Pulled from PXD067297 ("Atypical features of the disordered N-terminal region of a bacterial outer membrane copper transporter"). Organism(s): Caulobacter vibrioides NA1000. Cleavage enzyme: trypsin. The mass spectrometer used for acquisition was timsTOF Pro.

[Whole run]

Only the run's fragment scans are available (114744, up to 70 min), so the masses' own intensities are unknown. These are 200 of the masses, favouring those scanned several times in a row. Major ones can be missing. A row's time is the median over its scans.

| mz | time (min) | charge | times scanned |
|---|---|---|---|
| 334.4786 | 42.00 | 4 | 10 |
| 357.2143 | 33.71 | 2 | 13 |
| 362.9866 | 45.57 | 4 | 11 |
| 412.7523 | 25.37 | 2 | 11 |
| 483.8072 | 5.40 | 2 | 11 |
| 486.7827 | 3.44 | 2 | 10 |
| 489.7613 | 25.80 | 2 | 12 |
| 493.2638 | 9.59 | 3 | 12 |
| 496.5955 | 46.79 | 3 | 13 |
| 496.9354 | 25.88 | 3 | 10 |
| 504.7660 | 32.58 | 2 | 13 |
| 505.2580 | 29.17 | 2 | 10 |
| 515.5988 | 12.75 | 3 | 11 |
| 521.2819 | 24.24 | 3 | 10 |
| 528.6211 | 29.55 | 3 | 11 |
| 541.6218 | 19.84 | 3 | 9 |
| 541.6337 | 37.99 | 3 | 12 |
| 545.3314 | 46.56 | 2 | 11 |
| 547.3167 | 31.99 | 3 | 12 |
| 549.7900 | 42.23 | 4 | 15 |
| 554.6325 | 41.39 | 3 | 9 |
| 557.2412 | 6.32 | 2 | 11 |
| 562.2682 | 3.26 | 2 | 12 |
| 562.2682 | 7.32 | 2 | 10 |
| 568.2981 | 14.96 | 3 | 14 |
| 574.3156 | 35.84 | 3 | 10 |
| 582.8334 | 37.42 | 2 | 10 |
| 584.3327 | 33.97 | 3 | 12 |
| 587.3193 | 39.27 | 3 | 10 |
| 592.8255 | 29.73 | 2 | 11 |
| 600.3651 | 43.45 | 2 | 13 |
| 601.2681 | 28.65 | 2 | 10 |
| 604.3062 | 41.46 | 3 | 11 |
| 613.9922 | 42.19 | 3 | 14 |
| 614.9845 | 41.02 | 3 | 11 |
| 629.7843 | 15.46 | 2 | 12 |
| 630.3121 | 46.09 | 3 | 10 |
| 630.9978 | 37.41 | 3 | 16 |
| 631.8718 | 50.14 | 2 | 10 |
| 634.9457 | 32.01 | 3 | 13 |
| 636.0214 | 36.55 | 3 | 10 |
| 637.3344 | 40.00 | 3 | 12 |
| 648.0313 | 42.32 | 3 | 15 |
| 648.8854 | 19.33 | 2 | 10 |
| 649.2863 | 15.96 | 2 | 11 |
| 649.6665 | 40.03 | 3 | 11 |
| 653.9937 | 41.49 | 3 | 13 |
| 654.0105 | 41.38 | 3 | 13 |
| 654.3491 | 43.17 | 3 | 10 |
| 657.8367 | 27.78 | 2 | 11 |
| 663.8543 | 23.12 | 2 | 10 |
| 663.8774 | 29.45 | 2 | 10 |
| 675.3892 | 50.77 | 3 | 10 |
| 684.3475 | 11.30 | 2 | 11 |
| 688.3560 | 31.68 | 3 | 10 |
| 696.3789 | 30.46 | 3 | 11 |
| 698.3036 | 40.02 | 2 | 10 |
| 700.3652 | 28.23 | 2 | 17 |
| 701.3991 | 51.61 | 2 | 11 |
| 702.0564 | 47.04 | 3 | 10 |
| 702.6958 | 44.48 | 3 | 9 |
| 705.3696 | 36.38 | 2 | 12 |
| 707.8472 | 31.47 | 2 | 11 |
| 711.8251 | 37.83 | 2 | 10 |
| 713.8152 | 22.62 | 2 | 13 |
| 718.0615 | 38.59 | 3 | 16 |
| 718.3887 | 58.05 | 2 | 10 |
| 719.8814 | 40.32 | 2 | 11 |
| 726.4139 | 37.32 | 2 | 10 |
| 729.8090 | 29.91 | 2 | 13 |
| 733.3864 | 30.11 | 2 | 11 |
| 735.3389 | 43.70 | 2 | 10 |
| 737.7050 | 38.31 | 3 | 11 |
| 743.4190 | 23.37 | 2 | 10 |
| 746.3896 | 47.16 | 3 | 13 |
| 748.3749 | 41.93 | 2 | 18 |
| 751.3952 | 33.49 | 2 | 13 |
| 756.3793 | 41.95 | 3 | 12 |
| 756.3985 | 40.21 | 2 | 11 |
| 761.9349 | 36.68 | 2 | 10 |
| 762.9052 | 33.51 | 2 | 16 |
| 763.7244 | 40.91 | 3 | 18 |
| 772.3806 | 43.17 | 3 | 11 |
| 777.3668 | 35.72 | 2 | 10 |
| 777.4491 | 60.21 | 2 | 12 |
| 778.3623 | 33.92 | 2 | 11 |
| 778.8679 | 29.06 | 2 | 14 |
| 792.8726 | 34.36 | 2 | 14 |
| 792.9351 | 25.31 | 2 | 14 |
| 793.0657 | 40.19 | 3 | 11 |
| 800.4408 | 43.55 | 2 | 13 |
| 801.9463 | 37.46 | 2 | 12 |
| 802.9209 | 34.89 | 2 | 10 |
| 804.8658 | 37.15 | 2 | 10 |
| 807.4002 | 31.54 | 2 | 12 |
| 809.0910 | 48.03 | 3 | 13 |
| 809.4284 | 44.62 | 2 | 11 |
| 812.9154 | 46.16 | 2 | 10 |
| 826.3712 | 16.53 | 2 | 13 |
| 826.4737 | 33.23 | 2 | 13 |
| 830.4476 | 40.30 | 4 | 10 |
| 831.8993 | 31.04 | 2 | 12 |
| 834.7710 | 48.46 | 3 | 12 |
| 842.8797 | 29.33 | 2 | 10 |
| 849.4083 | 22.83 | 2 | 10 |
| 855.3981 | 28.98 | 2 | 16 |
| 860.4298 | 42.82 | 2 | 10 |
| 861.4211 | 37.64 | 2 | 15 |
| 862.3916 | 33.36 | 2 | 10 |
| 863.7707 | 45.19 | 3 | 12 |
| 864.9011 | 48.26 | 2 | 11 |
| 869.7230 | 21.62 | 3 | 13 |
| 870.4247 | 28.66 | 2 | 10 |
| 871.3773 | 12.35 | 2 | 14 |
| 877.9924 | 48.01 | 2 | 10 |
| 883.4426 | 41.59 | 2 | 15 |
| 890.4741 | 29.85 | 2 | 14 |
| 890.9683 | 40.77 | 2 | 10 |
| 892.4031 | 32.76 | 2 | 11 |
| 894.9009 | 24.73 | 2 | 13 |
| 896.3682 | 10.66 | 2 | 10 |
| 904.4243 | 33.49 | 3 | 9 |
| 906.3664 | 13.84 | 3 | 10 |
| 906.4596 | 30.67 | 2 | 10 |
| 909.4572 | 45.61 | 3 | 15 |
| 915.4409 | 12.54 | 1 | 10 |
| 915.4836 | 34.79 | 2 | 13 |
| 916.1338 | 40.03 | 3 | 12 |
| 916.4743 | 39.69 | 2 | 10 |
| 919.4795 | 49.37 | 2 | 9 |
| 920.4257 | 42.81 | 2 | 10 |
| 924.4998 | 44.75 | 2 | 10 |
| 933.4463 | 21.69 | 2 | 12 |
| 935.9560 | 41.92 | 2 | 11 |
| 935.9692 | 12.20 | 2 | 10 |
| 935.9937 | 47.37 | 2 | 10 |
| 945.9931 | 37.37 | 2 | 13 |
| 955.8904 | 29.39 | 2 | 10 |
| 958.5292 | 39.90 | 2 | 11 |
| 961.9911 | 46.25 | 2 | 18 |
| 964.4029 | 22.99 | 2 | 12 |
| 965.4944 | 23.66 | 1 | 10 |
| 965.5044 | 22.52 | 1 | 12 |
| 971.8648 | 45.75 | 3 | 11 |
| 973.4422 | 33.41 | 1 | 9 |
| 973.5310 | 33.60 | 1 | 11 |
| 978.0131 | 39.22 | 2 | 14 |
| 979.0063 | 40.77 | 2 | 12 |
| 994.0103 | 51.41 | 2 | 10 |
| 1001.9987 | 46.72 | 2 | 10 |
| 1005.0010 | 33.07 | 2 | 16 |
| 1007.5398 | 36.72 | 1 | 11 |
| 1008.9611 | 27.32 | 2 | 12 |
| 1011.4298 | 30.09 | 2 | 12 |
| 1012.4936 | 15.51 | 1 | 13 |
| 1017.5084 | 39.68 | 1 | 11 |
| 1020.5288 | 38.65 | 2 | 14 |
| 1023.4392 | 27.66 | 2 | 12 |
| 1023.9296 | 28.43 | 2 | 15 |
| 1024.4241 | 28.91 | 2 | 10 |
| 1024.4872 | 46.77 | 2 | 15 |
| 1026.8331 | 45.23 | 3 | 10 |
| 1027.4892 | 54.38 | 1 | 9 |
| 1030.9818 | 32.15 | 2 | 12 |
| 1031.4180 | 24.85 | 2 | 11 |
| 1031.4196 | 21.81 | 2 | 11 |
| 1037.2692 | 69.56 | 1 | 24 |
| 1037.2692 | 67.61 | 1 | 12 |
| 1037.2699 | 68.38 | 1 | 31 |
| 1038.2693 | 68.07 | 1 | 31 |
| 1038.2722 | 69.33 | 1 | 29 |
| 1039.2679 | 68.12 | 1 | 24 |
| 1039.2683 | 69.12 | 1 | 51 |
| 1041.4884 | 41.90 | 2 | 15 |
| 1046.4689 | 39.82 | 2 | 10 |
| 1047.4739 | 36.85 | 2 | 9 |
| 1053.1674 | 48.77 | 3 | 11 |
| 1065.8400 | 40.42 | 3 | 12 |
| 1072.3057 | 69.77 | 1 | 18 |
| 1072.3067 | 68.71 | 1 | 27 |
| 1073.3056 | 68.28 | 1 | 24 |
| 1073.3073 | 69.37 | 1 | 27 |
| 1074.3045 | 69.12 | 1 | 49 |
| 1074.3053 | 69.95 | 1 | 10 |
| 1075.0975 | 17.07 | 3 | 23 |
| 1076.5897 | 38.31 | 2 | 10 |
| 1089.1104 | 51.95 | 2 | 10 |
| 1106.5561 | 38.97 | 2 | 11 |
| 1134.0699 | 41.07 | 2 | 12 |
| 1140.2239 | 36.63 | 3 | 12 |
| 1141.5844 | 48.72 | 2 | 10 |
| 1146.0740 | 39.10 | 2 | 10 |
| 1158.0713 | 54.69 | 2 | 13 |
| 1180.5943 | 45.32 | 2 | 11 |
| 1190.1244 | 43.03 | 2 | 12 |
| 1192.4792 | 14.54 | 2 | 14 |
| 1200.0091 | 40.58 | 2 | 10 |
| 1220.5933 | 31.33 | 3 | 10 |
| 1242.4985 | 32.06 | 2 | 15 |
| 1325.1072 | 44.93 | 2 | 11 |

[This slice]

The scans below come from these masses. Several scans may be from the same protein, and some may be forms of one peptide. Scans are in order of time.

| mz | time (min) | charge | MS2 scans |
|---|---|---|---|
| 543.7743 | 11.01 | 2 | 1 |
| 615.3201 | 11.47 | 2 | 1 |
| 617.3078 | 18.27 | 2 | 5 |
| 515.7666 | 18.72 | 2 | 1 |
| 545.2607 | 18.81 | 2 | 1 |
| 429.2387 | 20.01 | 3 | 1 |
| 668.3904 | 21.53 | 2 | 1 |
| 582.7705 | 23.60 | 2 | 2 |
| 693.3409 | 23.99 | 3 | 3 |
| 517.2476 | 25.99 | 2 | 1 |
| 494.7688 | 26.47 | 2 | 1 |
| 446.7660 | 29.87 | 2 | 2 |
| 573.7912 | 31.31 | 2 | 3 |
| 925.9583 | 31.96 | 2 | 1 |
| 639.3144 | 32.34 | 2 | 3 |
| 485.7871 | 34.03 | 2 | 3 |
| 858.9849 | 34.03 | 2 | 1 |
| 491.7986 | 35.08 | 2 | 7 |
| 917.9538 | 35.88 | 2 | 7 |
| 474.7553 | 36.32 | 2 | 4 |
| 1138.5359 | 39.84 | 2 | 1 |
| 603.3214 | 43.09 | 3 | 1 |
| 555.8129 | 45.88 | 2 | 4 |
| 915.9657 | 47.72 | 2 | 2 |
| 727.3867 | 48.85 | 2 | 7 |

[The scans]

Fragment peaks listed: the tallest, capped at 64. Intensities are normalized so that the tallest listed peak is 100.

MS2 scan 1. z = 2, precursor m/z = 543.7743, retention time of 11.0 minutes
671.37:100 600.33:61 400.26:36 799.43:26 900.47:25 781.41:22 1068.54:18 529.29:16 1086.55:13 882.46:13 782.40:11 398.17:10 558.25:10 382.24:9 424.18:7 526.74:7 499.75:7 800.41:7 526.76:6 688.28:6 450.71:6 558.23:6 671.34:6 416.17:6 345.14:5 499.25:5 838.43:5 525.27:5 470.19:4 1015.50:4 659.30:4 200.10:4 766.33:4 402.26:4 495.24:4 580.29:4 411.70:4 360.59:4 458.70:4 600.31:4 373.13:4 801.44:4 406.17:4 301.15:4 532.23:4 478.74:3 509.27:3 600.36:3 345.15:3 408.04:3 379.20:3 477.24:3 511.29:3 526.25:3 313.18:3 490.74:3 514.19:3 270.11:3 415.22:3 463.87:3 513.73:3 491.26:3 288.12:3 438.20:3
Peak annotations: 400.26 y4 | 529.29 y5 +E | 600.33 y6 +A | 671.37 y7 +A | 799.43 y8 +Q | 900.47 y9 +T | 1015.50 y10 +D | 288.12 b3 +ADT | 416.17 b4 +Q | 558.25 b6 +AA | 382.24 y4-18 | 511.29 y5-18 | 781.41 y8-18 | 782.40 y8-17 | 882.46 y9-18 | 499.25 y10-18(2+) | 270.11 b3-18 | 398.17 b4-18 | 470.19 b5-17 | 766.33 b8-18 | 200.10 internal-QA | 345.14 internal-DTQ
Top hit: ADTQAAEPVGK
Match confidence: very high
Protein: Leucine--tRNA ligase (leuS, B8GW27)

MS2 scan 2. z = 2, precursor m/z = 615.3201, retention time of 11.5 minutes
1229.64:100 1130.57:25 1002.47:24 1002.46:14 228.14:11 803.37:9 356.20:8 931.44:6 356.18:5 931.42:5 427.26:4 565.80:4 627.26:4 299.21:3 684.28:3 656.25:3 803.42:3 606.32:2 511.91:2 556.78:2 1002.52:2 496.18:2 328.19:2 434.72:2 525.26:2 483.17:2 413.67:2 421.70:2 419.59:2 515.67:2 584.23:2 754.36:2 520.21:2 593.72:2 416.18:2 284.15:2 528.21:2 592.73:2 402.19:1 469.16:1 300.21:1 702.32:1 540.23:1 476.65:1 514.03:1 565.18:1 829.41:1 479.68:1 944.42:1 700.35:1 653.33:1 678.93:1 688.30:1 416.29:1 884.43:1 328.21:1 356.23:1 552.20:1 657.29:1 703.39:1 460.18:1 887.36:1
Peak annotations: 803.37 y7 | 402.19 y7(2+) | 931.44 y9 +GA | 1002.47 y10 +A | 1130.57 y11 +K | 299.21 b3 +VKA | 356.23 b4 +G | 427.26 b5 +A | 556.78 y11-18(2+) | 606.32 precursor-18(2+) | 1229.64 precursor
Top hit: VKAGAPDDEVTK
Match confidence: high
Protein: Leucine--tRNA ligase (leuS, B8GW27)

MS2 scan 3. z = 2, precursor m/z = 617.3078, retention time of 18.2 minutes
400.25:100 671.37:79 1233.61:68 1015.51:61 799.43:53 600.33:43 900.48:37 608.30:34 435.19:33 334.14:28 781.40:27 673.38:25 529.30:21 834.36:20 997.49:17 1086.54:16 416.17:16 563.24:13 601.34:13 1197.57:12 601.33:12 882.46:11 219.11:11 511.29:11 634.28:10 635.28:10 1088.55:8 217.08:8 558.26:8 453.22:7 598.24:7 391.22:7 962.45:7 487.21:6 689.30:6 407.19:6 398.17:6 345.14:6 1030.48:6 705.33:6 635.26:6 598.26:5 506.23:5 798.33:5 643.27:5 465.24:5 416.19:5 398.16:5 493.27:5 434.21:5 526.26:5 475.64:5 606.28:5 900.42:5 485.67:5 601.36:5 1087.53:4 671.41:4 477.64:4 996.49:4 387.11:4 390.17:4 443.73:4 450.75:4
Compared with scan 1, this peptide measures about 147.07 Da heavier. The peaks in common include that scan's y4, y5, y6, y7, y8, y9 and y10. Moved by the same mass: scan 1's b3 to 435.19 (b4 here), b4 to 563.24 (b5 here), b6 to 705.33 (b7 here).
Peak annotations: 400.25 y4 | 529.30 y5 +E | 600.33 y6 +A | 671.37 y7 +A | 799.43 y8 +Q | 900.48 y9 +T | 450.75 y9(2+) | 1015.51 y10 +D | 1086.54 y11 +A | 219.11 b2 +FA | 334.14 b3 +D | 435.19 b4 +T | 563.24 b5 +Q | 634.28 b6 +A | 705.33 b7 +A | 834.36 b8 +E | 1030.48 b10 +PV | 511.29 y5-18 | 391.22 y8-18(2+) | 882.46 y9-18 | 997.49 y10-18 | 407.19 a4 | 608.30 precursor-18(2+) | 1233.61 precursor | 345.14 internal-DTQ
Top hit: FADTQAAEPVGK
Match confidence: very high
Protein: Leucine--tRNA ligase (leuS, B8GW27)

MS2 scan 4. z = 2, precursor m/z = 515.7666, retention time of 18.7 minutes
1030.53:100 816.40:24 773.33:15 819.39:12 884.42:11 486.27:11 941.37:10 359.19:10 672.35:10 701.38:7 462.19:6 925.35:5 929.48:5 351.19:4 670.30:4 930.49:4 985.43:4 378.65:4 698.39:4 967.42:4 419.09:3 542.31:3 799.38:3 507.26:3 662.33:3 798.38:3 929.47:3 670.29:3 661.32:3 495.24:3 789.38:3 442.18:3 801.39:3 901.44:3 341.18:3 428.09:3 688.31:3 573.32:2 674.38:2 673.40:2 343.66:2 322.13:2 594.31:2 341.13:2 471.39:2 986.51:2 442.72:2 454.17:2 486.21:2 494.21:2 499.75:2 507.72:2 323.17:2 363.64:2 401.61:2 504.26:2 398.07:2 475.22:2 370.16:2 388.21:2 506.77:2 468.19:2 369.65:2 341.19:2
Peak annotations: 359.19 y3 +PDK | 701.38 y5 +RW | 351.19 y5(2+) | 816.40 y6 +D | 929.48 y7 +L | 486.27 b4 | 672.35 b5 +W | 884.42 b7 +PD | 442.72 b7(2+) | 341.18 y3-18 | 798.38 y6-18 | 799.38 y6-17 | 506.77 precursor-18(2+) | 507.26 precursor-17(2+) | 1030.53 precursor
Top hit: TLDRWPDK
Match confidence: very high
Protein: Leucine--tRNA ligase (leuS, B8GW27)

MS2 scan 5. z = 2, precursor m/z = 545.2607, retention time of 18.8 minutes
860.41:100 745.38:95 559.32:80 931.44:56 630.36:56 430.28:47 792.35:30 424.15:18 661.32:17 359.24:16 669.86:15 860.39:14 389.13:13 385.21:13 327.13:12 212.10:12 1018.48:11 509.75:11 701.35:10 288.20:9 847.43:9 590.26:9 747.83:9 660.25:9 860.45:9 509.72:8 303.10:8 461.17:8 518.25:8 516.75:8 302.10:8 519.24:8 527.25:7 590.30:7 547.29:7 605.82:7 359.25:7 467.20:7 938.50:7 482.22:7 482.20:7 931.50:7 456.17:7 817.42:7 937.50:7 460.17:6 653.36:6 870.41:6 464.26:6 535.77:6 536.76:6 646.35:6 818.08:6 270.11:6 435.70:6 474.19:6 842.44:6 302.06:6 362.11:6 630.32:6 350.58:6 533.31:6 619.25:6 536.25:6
Peak annotations: 288.20 y2 +LR | 359.24 y3 +A | 430.28 y4 +A | 559.32 y5 +E | 630.36 y6 +A | 745.38 y7 +D | 860.41 y8 +D | 931.44 y9 +A | 1018.48 y10 +S | 509.75 y10(2+) | 460.17 b5 | 660.25 b7 +AE | 327.13 b4-18 | 536.25 precursor-18(2+) | 302.10 internal-ADD | 389.13 internal-SADD
Top hit: ASADDAEAALR
Match confidence: very high
Protein: Ribosomal RNA small subunit methyltransferase I (rsmI, A0A0H3C5A7)

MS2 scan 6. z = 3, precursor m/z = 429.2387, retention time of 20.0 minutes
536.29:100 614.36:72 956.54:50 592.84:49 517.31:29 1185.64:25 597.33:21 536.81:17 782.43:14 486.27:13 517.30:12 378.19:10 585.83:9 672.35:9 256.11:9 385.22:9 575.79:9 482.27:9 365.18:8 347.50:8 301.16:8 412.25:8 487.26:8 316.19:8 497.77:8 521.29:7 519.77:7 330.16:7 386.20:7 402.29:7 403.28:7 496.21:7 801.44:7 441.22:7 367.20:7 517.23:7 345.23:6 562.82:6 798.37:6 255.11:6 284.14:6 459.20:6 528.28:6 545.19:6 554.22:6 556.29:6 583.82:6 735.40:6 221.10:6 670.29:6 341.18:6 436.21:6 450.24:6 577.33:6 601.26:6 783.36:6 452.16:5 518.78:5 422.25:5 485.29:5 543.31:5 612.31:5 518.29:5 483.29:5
Relative to scan 4, this peptide measures about 255.18 Da heavier. Shared peaks include scan 4's b4 and b5. Moved by the same mass: scan 4's y3 to 614.36 (y5 here), y5 to 956.54 (y7 here).
Peak annotations: 402.29 y3 +KVR | 517.31 y4 +D | 614.36 y5 +P | 956.54 y7 +RW | 536.29 y8(2+) +D | 592.84 y9(2+) +L | 330.16 b3 +TLD | 486.27 b4 +R | 672.35 b5 +W | 597.33 y5-17 | 782.43 y6-18 | 583.82 y9-18(2+) | 284.14 internal-WP | 385.22 internal-LDR
Top hit: TLDRWPDKVR
Match confidence: very high
Protein: Leucine--tRNA ligase (leuS, B8GW27)

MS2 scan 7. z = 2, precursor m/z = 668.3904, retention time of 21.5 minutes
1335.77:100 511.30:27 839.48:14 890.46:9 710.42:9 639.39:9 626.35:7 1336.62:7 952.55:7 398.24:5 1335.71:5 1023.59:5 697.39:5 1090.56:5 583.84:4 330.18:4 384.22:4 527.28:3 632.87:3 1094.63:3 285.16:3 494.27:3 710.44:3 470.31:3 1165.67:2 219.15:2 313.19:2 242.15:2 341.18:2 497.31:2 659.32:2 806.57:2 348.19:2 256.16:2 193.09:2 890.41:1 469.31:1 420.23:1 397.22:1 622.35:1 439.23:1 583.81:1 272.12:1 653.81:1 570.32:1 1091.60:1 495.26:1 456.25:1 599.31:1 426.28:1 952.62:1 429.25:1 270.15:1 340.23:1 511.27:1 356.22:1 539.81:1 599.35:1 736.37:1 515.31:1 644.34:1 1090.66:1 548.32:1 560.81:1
Peak annotations: 511.30 y5 | 639.39 y6 +K | 710.44 y7 +A | 839.48 y8 +E | 952.55 y9 +L | 1023.59 y10 +A | 1094.63 y11 +A | 1165.67 y12 +A | 632.87 y13(2+) +V | 242.15 b3 +AVA | 313.19 b4 +A | 384.22 b5 +A | 497.31 b6 +L | 626.35 b7 +E | 697.39 b8 +A | 397.22 y4-17 | 494.27 y5-17 | 469.31 a6 | 1335.77 precursor
Top hit: AVAAALEAKPPAAR
Match confidence: very high
Protein: Triosephosphate isomerase (tpiA, Q9A733)

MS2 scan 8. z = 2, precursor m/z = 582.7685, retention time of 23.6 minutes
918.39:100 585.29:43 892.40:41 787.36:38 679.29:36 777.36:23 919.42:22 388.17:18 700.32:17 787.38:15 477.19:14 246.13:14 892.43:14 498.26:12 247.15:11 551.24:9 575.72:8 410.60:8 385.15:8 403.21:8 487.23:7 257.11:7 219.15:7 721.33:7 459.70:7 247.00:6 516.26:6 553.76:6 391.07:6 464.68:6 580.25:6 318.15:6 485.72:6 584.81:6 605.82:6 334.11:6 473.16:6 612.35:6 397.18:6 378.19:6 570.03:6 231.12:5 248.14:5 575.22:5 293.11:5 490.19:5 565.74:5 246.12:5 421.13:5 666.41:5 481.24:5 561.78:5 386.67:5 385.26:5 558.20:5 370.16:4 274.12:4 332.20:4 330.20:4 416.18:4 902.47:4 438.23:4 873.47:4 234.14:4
Peak annotations: 498.26 y4 | 585.29 y5 +S | 700.32 y6 +D | 787.36 y7 +S | 918.39 y8 +M | 459.70 y8(2+) | 247.15 b2 +FV | 378.19 b3 +M | 580.25 b5 +SD | 481.24 y4-17 | 219.15 a2 | 318.15 internal-VMS | 334.11 internal-MSD
Top hit: FVMSDSPPER
Match confidence: very high
Protein: Leucine--tRNA ligase (leuS, B8GW27)

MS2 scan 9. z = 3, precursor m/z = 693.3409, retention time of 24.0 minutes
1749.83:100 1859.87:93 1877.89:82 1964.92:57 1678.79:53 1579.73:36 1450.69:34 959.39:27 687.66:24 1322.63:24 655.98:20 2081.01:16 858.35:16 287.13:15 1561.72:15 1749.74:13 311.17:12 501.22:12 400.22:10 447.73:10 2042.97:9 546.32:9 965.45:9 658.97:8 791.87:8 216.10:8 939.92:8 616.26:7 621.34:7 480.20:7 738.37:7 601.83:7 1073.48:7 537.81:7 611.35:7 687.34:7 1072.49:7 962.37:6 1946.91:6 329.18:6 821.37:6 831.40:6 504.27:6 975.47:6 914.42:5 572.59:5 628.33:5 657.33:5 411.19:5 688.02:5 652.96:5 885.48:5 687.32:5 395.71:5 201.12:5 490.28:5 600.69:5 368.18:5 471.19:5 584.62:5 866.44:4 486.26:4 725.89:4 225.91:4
Peak annotations: 501.22 y4 | 616.26 y5 +D | 858.35 y8 +GGQ | 959.39 y9 +T | 480.20 y9(2+) | 1072.49 y10 +L | 1322.63 y12 +HL | 1450.69 y14 +GA | 1579.73 y15 +E | 1678.79 y16 +V | 1749.83 y17 +A | 1877.89 y18 +Q | 1964.92 y19 +S | 201.12 b2 +LS | 329.18 b3 +Q | 400.22 b4 +A | 628.33 b6 +VE | 471.19 y9-18(2+) | 1561.72 y15-18 | 831.40 y16-17(2+) | 1859.87 y18-18 | 1946.91 y19-18 | 311.17 b3-18 | 738.37 b8-18 | 601.83 b12-18(2+) | 687.34 precursor-18(3+) | 687.66 precursor-17(3+) | 216.10 internal-SQ | 287.13 internal-SQA | 1073.48 y10 isotope
Top hit: LSQAVEGAHLLTGGQDC(+57.02)HGK
Match confidence: very high
Protein: Triosephosphate isomerase (tpiA, Q9A733)

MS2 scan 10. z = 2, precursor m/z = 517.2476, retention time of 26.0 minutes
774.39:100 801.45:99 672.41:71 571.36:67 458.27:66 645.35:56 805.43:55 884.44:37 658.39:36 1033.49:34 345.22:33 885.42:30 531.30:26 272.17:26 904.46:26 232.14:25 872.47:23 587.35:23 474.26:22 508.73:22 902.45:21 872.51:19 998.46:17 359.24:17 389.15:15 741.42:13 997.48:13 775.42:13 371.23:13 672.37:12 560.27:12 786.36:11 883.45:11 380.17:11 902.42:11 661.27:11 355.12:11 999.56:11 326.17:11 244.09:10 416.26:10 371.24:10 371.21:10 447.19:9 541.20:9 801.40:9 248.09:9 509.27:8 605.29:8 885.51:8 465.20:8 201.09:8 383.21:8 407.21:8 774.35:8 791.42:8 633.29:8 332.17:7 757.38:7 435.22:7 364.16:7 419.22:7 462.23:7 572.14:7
Peak annotations: 232.14 y2 +GR | 345.22 y3 +I | 531.30 y4 +W | 645.35 y5 +N | 774.39 y6 +E | 902.45 y7 +Q | 389.15 b3 +MQE | 884.44 y7-18 | 885.42 y7-17 | 508.73 precursor-17(2+) | 1033.49 precursor
Top hit: MQENWIGR
Match confidence: very high
Protein: Leucine--tRNA ligase (leuS, B8GW27)

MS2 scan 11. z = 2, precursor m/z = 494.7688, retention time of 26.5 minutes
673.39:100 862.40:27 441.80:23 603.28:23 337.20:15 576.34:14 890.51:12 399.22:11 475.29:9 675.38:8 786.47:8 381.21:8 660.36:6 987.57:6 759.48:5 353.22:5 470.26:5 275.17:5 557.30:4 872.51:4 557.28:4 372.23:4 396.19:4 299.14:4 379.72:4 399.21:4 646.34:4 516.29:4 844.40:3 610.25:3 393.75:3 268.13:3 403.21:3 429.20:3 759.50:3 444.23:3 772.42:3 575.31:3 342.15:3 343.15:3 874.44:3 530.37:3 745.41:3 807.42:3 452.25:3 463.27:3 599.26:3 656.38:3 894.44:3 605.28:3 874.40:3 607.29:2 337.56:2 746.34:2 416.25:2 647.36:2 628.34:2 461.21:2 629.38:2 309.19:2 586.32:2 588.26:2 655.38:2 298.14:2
Peak annotations: 275.17 y3 +AGK | 475.29 y5 +SL | 576.34 y6 +T | 673.39 y7 +P | 337.20 y7(2+) | 786.47 y8 +L | 655.38 y7-18 | 298.14 b3-18 | 399.22 internal-SLPT | 470.26 internal-PTSLA
Top hit: DSLPTSLAGK
Match confidence: very high
Protein: Triosephosphate isomerase (tpiA, Q9A733)

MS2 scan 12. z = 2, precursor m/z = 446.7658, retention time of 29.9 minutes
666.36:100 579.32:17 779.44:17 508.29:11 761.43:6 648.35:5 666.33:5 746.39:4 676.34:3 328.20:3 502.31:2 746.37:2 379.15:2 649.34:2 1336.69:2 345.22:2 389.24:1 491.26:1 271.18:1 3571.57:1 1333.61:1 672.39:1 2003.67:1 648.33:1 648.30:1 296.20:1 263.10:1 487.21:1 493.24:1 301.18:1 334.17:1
Peak annotations: 345.22 y3 +GIR | 508.29 y4 +Y | 579.32 y5 +A | 666.36 y6 +S | 779.44 y7 +L | 271.18 y2-17 | 328.20 y3-17 | 491.26 y4-17 | 648.35 y6-18 | 649.34 y6-17 | 761.43 y7-18 | 296.20 b3-18
Top hit: LLSAYGIR
Match confidence: very high
Protein: Ribosomal RNA small subunit methyltransferase I (rsmI, A0A0H3C5A7)

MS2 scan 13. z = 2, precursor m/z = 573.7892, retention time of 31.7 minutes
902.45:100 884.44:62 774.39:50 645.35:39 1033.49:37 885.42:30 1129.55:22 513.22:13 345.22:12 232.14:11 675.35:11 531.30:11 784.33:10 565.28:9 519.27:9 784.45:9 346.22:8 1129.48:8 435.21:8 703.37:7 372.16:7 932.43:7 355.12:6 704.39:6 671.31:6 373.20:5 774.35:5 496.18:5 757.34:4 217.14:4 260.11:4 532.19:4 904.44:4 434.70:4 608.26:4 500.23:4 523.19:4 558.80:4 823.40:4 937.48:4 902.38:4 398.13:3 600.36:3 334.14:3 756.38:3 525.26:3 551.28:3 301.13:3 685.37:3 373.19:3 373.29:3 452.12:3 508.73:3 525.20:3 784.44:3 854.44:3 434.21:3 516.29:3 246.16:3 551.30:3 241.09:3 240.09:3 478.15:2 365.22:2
Compared with scan 10, this peptide measures about 113.08 Da heavier. Shared peaks include that scan's y2, y3, y4, y5, y6 and y7.
Peak annotations: 232.14 y2 +GR | 345.22 y3 +I | 531.30 y4 +W | 645.35 y5 +N | 774.39 y6 +E | 902.45 y7 +Q | 1033.49 y8 +M | 373.19 b3 +LMQ | 756.38 y6-18 | 884.44 y7-18 | 885.42 y7-17 | 508.73 y8-17(2+) | 217.14 a2 | 565.28 precursor-17(2+) | 260.11 internal-MQ | 301.13 internal-NW
Top hit: LMQENWIGR
Match confidence: very high
Protein: Leucine--tRNA ligase (leuS, B8GW27)

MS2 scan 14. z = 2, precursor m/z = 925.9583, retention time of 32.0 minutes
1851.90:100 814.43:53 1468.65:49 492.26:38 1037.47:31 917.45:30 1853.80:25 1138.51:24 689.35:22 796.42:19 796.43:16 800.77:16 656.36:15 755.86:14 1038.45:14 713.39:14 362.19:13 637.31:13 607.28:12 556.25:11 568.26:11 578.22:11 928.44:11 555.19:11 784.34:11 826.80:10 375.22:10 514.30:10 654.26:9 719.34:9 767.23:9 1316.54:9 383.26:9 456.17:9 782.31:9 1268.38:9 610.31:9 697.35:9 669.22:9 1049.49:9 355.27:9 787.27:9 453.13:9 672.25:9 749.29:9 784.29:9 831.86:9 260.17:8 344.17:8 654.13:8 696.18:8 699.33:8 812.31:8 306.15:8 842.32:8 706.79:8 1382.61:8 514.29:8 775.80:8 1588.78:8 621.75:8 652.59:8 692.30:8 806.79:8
Peak annotations: 492.26 y4 | 607.28 y5 +D | 1037.47 y9 | 1138.51 y10 +T | 1468.65 y14 | 784.34 y15(2+) +V | 383.26 b4 | 656.36 b7 +SDA | 713.39 b8 +G | 814.43 b9 +T | 796.42 b9-18 | 355.27 a4 | 917.45 precursor-17(2+)
Top hit: VALVSDAGTPM(+15.99)VSDPGYR
Match confidence: high
Protein: Ribosomal RNA small subunit methyltransferase I (rsmI, A0A0H3C5A7)

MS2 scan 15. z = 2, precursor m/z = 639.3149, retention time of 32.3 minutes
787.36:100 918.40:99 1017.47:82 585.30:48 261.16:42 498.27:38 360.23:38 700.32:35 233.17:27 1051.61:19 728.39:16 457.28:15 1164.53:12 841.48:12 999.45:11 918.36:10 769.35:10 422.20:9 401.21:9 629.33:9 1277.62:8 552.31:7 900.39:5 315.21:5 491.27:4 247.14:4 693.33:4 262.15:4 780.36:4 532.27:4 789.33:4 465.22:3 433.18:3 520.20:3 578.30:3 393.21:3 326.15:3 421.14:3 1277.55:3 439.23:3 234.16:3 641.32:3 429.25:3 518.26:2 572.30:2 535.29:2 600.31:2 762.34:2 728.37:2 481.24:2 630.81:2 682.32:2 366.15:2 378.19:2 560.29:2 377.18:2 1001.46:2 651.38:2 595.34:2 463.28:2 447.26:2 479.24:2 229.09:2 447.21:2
Relative to scan 8, the neutral mass is about 113.09 Da heavier. Recurring here: that scan's y4, y5, y6, y7 and y8. Moved by the same mass: that scan's b2 to 360.23 (b3 here), b3 to 491.27 (b4 here), b5 to 693.33 (b6 here).
Peak annotations: 401.21 y3 +PER | 498.27 y4 +P | 585.30 y5 +S | 700.32 y6 +D | 787.36 y7 +S | 918.40 y8 +M | 1017.47 y9 +V | 1164.53 y10 +F | 261.16 b2 +LF | 360.23 b3 +V | 491.27 b4 +M | 578.30 b5 +S | 693.33 b6 +D | 780.36 b7 +S | 481.24 y4-17 | 682.32 y6-18 | 769.35 y7-18 | 900.39 y8-18 | 999.45 y9-18 | 560.29 b5-18 | 762.34 b7-18 | 233.17 a2 | 1277.62 precursor | 247.14 internal-FV | 378.19 internal-FVM | 421.14 internal-MSDS | 433.18 internal-VMSD | 465.22 internal-FVMS
Top hit: LFVMSDSPPER
Match confidence: very high
Protein: Leucine--tRNA ligase (leuS, B8GW27)

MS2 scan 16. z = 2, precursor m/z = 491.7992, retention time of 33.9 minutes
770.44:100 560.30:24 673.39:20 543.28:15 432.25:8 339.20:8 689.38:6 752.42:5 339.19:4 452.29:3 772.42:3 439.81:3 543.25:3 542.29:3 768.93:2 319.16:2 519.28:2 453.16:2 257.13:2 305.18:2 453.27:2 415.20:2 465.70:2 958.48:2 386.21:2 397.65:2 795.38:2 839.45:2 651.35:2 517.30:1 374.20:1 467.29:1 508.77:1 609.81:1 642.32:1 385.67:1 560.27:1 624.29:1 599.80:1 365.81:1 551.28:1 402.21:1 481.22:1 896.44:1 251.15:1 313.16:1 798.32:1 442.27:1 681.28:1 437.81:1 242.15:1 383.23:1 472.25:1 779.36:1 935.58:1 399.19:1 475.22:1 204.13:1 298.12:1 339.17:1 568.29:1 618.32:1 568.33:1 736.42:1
Peak annotations: 204.13 y2 +GK | 319.16 y3 +N(+0.98) | 432.25 y4 +I | 560.30 y5 +Q | 673.39 y6 +I | 770.44 y7 +P | 442.27 y8(2+) +L | 543.28 y5-17 | 339.20 internal-PIQ | 452.29 internal-LPIQ
Top hit: VLPIQIN(+0.98)GK
Match confidence: very high
Protein: Leucine--tRNA ligase (leuS, B8GW27)

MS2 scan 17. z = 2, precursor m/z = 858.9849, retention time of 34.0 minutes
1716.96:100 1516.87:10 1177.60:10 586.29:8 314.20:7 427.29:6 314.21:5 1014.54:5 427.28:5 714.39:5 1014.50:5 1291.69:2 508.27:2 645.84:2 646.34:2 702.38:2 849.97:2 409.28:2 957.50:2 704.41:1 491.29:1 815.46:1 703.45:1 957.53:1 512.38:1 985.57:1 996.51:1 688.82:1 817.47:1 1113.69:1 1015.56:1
Peak annotations: 586.29 y5 | 714.39 y6 +K | 957.50 y9 +GSV | 1014.54 y10 +G | 1177.60 y11 +Y | 645.84 y12(2+) +L | 702.38 y13(2+) +I | 1516.87 y14 +L | 314.21 b3 +TVL | 427.29 b4 +I | 703.45 b6 +LY | 817.47 b8 +GG | 996.51 y10-18 | 409.28 b4-18 | 985.57 b10-18 | 849.97 precursor-18(2+) | 1716.96 precursor | 646.34 y12(2+) isotope
Top hit: TVLILYGGSVKPENAR
Match confidence: very high
Protein: Triosephosphate isomerase (tpiA, Q9A733)

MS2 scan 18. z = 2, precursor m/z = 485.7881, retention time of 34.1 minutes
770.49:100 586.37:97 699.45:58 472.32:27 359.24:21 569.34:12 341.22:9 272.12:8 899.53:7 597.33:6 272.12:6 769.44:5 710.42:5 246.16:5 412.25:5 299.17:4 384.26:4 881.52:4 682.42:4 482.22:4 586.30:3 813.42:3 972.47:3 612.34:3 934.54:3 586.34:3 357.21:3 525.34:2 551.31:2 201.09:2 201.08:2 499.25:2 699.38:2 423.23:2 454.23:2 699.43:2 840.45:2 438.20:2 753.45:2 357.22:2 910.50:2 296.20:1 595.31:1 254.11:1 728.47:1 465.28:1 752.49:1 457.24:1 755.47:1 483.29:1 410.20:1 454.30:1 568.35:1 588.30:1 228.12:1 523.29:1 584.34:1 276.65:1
Peak annotations: 246.16 y2 +AR | 359.24 y3 +L | 472.32 y4 +I | 586.37 y5 +N | 699.45 y6 +L | 770.49 y7 +A | 899.53 y8 +E | 201.09 b2 +AE | 272.12 b3 +A | 499.25 b5 +LN | 612.34 b6 +I | 569.34 y5-17 | 682.42 y6-17 | 881.52 y8-18 | 254.11 b3-18 | 482.22 b5-17 | 595.31 b6-17 | 584.34 a6 | 299.17 internal-ALN | 341.22 internal-LNI | 412.25 internal-ALNI | 454.30 internal-LNIL
Top hit: AEALNILAR
Match confidence: very high
Protein: Leucine--tRNA ligase (leuS, B8GW27)

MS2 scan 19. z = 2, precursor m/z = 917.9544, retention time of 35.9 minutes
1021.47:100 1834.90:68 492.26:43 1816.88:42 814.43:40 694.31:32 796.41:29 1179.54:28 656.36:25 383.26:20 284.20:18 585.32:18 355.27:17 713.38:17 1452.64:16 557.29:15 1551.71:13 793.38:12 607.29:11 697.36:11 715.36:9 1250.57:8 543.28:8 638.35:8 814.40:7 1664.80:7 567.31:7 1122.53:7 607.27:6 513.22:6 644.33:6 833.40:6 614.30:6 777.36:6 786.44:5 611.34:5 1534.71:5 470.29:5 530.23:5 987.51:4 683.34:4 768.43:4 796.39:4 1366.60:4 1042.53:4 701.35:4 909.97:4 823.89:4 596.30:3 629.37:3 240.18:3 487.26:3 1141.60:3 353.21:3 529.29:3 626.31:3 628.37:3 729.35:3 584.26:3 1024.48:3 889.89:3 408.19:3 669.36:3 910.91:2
Compared with scan 14, this peptide measures about 16.01 Da lighter. The peaks in common include scan 14's b4, b7, b8, b9, y4 and y5. Moved by the same mass: that scan's y9 to 1021.47, y14 to 1452.64.
Peak annotations: 492.26 y4 | 607.29 y5 +D | 694.31 y6 +S | 793.38 y7 +V | 1021.47 y9 +PM | 1122.53 y10 +T | 1179.54 y11 +G | 1250.57 y12 +A | 1452.64 y14 +SD | 1551.71 y15 +V | 1664.80 y16 +L | 284.20 b3 +VAL | 383.26 b4 +V | 585.32 b6 +SD | 656.36 b7 +A | 713.38 b8 +G | 814.43 b9 +T | 1042.53 b11 +PM | 1141.60 b12 +V | 823.89 y16-18(2+) | 567.31 b6-18 | 638.35 b7-18 | 796.41 b9-18 | 355.27 a4 | 628.37 a7 | 786.44 a9 | 1834.90 precursor
Top hit: VALVSDAGTPMVSDPGYR
Match confidence: very high
Protein: Ribosomal RNA small subunit methyltransferase I (rsmI, A0A0H3C5A7)

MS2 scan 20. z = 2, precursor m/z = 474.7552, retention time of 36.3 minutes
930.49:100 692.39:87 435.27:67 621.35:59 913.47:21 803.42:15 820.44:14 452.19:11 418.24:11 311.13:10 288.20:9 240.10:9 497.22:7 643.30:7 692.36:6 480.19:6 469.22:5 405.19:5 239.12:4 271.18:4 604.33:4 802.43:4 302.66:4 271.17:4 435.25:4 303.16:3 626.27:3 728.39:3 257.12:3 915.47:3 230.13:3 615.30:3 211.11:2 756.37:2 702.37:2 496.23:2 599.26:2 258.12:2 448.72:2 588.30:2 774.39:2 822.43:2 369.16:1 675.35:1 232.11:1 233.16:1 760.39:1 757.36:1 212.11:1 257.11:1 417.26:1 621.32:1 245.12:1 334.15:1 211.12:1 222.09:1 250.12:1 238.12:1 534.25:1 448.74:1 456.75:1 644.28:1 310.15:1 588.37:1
Peak annotations: 288.20 y2 +LR | 435.27 y3 +F | 621.35 y4 +W | 692.39 y5 +A | 820.44 y6 +Q | 257.12 b2 +QQ | 774.39 b6 | 271.18 y2-17 | 418.24 y3-17 | 302.66 y4-17(2+) | 675.35 y5-17 | 803.42 y6-17 | 239.12 b2-18 | 240.10 b2-17 | 310.15 b3-18 | 311.13 b3-17 | 496.23 b4-18 | 497.22 b4-17 | 643.30 b5-18 | 644.28 b5-17 | 756.37 b6-18 | 757.36 b6-17 | 230.13 internal-AW-28 | 258.12 internal-AW | 334.15 internal-WF | 405.19 internal-AWF
Top hit: QQAWFLR
Match confidence: very high
Protein: Leucine--tRNA ligase (leuS, B8GW27)

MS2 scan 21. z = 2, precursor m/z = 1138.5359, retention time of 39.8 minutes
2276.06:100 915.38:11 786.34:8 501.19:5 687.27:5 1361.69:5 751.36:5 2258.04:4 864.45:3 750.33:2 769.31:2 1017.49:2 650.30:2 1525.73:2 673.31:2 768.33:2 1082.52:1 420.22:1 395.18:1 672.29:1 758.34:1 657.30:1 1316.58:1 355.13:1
Peak annotations: 420.22 y4 | 650.30 y6 +TE | 751.36 y7 +T | 864.45 y8 +I | 1361.69 y13 | 501.19 b5 | 687.27 b6 +W | 786.34 b7 +V | 915.38 b8 +E | 1525.73 b14 | 355.13 b4-17 | 768.33 b7-18 | 769.31 b7-17 | 758.34 a7 | 2276.06 precursor
Top hit: NEAGEWVEPSDVVITTEGSTR
Match confidence: high
Protein: Leucine--tRNA ligase (leuS, B8GW27)

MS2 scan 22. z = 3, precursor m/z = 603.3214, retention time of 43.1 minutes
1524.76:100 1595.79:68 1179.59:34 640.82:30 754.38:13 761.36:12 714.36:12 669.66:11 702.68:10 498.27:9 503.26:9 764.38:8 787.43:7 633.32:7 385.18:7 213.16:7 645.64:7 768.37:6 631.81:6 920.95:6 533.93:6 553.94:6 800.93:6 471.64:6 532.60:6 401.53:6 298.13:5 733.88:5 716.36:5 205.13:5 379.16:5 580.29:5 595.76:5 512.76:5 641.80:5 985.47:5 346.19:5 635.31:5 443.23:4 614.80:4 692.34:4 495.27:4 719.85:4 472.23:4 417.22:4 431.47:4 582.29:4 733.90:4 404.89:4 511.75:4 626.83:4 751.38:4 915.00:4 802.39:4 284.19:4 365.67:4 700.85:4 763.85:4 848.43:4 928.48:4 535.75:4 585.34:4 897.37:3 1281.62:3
Peak annotations: 503.26 y4 | 761.36 y6 +EE | 1179.59 y10 | 640.82 y11(2+) +T | 714.36 y12(2+) +F | 1524.76 y13 +P | 1595.79 y14 +A | 532.60 y14(3+) | 213.16 b2 +LV | 284.19 b3 +A | 631.81 y11-18(2+) | 754.38 y13-17(2+) | 443.23 internal-PFTP | 580.29 internal-PFTPH
Top hit: LVAPFTPHLAEEAWAR
Match confidence: high
Protein: Leucine--tRNA ligase (leuS, B8GW27)

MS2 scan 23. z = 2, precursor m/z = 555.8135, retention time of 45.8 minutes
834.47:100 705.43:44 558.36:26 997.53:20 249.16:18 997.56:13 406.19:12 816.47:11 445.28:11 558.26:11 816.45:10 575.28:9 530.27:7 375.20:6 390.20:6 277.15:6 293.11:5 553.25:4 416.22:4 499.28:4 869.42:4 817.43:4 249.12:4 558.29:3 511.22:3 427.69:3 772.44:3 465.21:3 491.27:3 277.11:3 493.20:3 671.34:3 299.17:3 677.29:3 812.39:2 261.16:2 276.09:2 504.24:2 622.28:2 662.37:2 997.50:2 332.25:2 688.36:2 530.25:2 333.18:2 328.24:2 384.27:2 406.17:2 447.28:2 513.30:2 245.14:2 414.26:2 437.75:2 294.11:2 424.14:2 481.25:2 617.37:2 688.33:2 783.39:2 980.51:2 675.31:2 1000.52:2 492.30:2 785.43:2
Peak annotations: 445.28 y4 | 558.36 y5 +L | 705.43 y6 +F | 834.47 y7 +E | 997.53 y8 +Y | 499.28 y8(2+) | 277.15 b2 +LY | 406.19 b3 +E | 816.47 y7-18 | 980.51 y8-17 | 249.16 a2 | 261.16 internal-FL | 293.11 internal-YE | 299.17 internal-LNA | 375.20 internal-FLN | 390.20 internal-EFL | 504.24 internal-EFLN
Top hit: LYEFLNALK
Match confidence: very high
Protein: Leucine--tRNA ligase (leuS, B8GW27)

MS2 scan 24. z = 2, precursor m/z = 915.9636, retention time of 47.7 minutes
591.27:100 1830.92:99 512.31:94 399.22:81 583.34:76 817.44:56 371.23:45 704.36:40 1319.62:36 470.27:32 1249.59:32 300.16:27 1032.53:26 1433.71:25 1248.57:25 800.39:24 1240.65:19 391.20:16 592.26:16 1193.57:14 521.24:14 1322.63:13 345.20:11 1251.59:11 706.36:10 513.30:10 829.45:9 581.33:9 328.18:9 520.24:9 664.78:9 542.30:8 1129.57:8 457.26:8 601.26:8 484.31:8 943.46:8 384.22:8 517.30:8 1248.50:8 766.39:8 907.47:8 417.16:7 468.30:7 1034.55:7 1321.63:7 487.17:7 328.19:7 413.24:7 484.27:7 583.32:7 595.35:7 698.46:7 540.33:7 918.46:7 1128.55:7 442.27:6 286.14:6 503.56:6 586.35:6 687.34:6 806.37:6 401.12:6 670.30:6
Peak annotations: 391.20 y3 +DTR | 520.24 y4 +E | 591.27 y5 +A | 704.36 y6 +L | 817.44 y7 +L | 1248.57 y11 | 1319.62 y12 +A | 766.39 y14(2+) +VL | 300.16 b3 +ALD | 399.22 b4 +V | 512.31 b5 +L | 583.34 b6 +A | 800.39 b8 +GC(+57.02) | 1240.65 b12 | 687.34 y6-17 | 371.23 a4 | 484.31 a5 | 907.47 precursor-17(2+) | 1830.92 precursor | 417.16 internal-AEDT | 1249.59 y11 isotope
Top hit: ALDVLAGC(+57.02)DVLLAEDTR
Match confidence: very high
Protein: Ribosomal RNA small subunit methyltransferase I (rsmI, A0A0H3C5A7)

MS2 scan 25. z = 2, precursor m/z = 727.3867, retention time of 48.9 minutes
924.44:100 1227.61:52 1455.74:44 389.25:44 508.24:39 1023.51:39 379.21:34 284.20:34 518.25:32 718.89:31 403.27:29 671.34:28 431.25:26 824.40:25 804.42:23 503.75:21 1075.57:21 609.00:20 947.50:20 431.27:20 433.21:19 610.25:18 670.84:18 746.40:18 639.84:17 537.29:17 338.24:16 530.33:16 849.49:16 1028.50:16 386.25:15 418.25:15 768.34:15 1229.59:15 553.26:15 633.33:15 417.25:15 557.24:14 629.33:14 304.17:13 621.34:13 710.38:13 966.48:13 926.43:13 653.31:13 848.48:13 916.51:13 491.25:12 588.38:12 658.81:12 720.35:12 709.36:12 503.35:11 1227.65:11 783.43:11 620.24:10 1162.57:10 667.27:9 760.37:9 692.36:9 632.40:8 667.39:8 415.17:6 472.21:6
Peak annotations: 379.21 y3 +GFR | 508.24 y4 +E | 621.34 y5 +I | 924.44 y8 +TDS | 1023.51 y9 +V | 1227.61 y11 +GF | 670.84 y12(2+) +I | 284.20 b3 +LIG | 431.27 b4 +F | 530.33 b5 +V | 746.40 b7 +TD | 1075.57 b10 +SIE | 503.75 y9-17(2+) | 403.27 a4 | 718.89 precursor-17(2+) | 304.17 internal-GFV | 417.25 internal-IGFV | 671.34 y12(2+) isotope
Top hit: LIGFVTDSIEGFR
Match confidence: very high
Protein: Leucine--tRNA ligase (leuS, B8GW27)

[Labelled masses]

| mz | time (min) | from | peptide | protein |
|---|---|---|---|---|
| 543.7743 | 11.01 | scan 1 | ADTQAAEPVGK | leuS |
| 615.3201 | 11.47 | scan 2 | VKAGAPDDEVTK | leuS |
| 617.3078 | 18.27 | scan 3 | FADTQAAEPVGK | leuS |
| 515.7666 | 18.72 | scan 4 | TLDRWPDK | leuS |
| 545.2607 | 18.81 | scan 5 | ASADDAEAALR | rsmI |
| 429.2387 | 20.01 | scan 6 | TLDRWPDKVR | leuS |
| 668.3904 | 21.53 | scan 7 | AVAAALEAKPPAAR | tpiA |
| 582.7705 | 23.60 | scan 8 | FVMSDSPPER | leuS |
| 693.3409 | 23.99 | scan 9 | LSQAVEGAHLLTGGQDC(+57.02)HGK | tpiA |
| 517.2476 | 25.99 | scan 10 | MQENWIGR | leuS |
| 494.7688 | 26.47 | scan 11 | DSLPTSLAGK | tpiA |
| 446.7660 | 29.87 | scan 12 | LLSAYGIR | rsmI |
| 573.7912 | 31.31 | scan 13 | LMQENWIGR | leuS |
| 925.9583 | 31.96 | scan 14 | VALVSDAGTPM(+15.99)VSDPGYR | rsmI |
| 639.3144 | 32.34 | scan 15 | LFVMSDSPPER | leuS |
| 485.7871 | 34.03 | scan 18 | AEALNILAR | leuS |
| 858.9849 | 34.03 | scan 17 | TVLILYGGSVKPENAR | tpiA |
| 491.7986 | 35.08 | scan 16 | VLPIQIN(+0.98)GK | leuS |
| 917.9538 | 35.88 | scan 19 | VALVSDAGTPMVSDPGYR | rsmI |
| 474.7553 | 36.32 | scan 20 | QQAWFLR | leuS |
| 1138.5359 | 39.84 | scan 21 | NEAGEWVEPSDVVITTEGSTR | leuS |
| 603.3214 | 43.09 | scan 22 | LVAPFTPHLAEEAWAR | leuS |
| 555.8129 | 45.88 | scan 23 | LYEFLNALK | leuS |
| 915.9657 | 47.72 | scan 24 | ALDVLAGC(+57.02)DVLLAEDTR | rsmI |
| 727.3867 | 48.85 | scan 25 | LIGFVTDSIEGFR | leuS |

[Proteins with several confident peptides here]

- Scans 1, 2, 3, 4, 6, 8, 10, 13, 15, 16, 18, 20, 21, 22, 23 and 25: 16 peptides of Leucine--tRNA ligase (leuS, B8GW27). These scans cover residues 136-142, 208-226, 513-524, 585-605, 648-658, 708-720, 728-736, 752-776, 802-810 and 817-828 of its 861 residues.
- Scans 5, 12, 14, 19 and 24: 4 peptides of Ribosomal RNA small subunit methyltransferase I (rsmI, A0A0H3C5A7). These scans cover residues 36-52, 57-64, 92-109 and 243-253 of its 290 residues.
- Scans 7, 9, 11 and 17: 4 peptides of Triosephosphate isomerase (tpiA, Q9A733). These scans cover residues 30-43, 56-75, 155-164 and 208-223 of its 253 residues.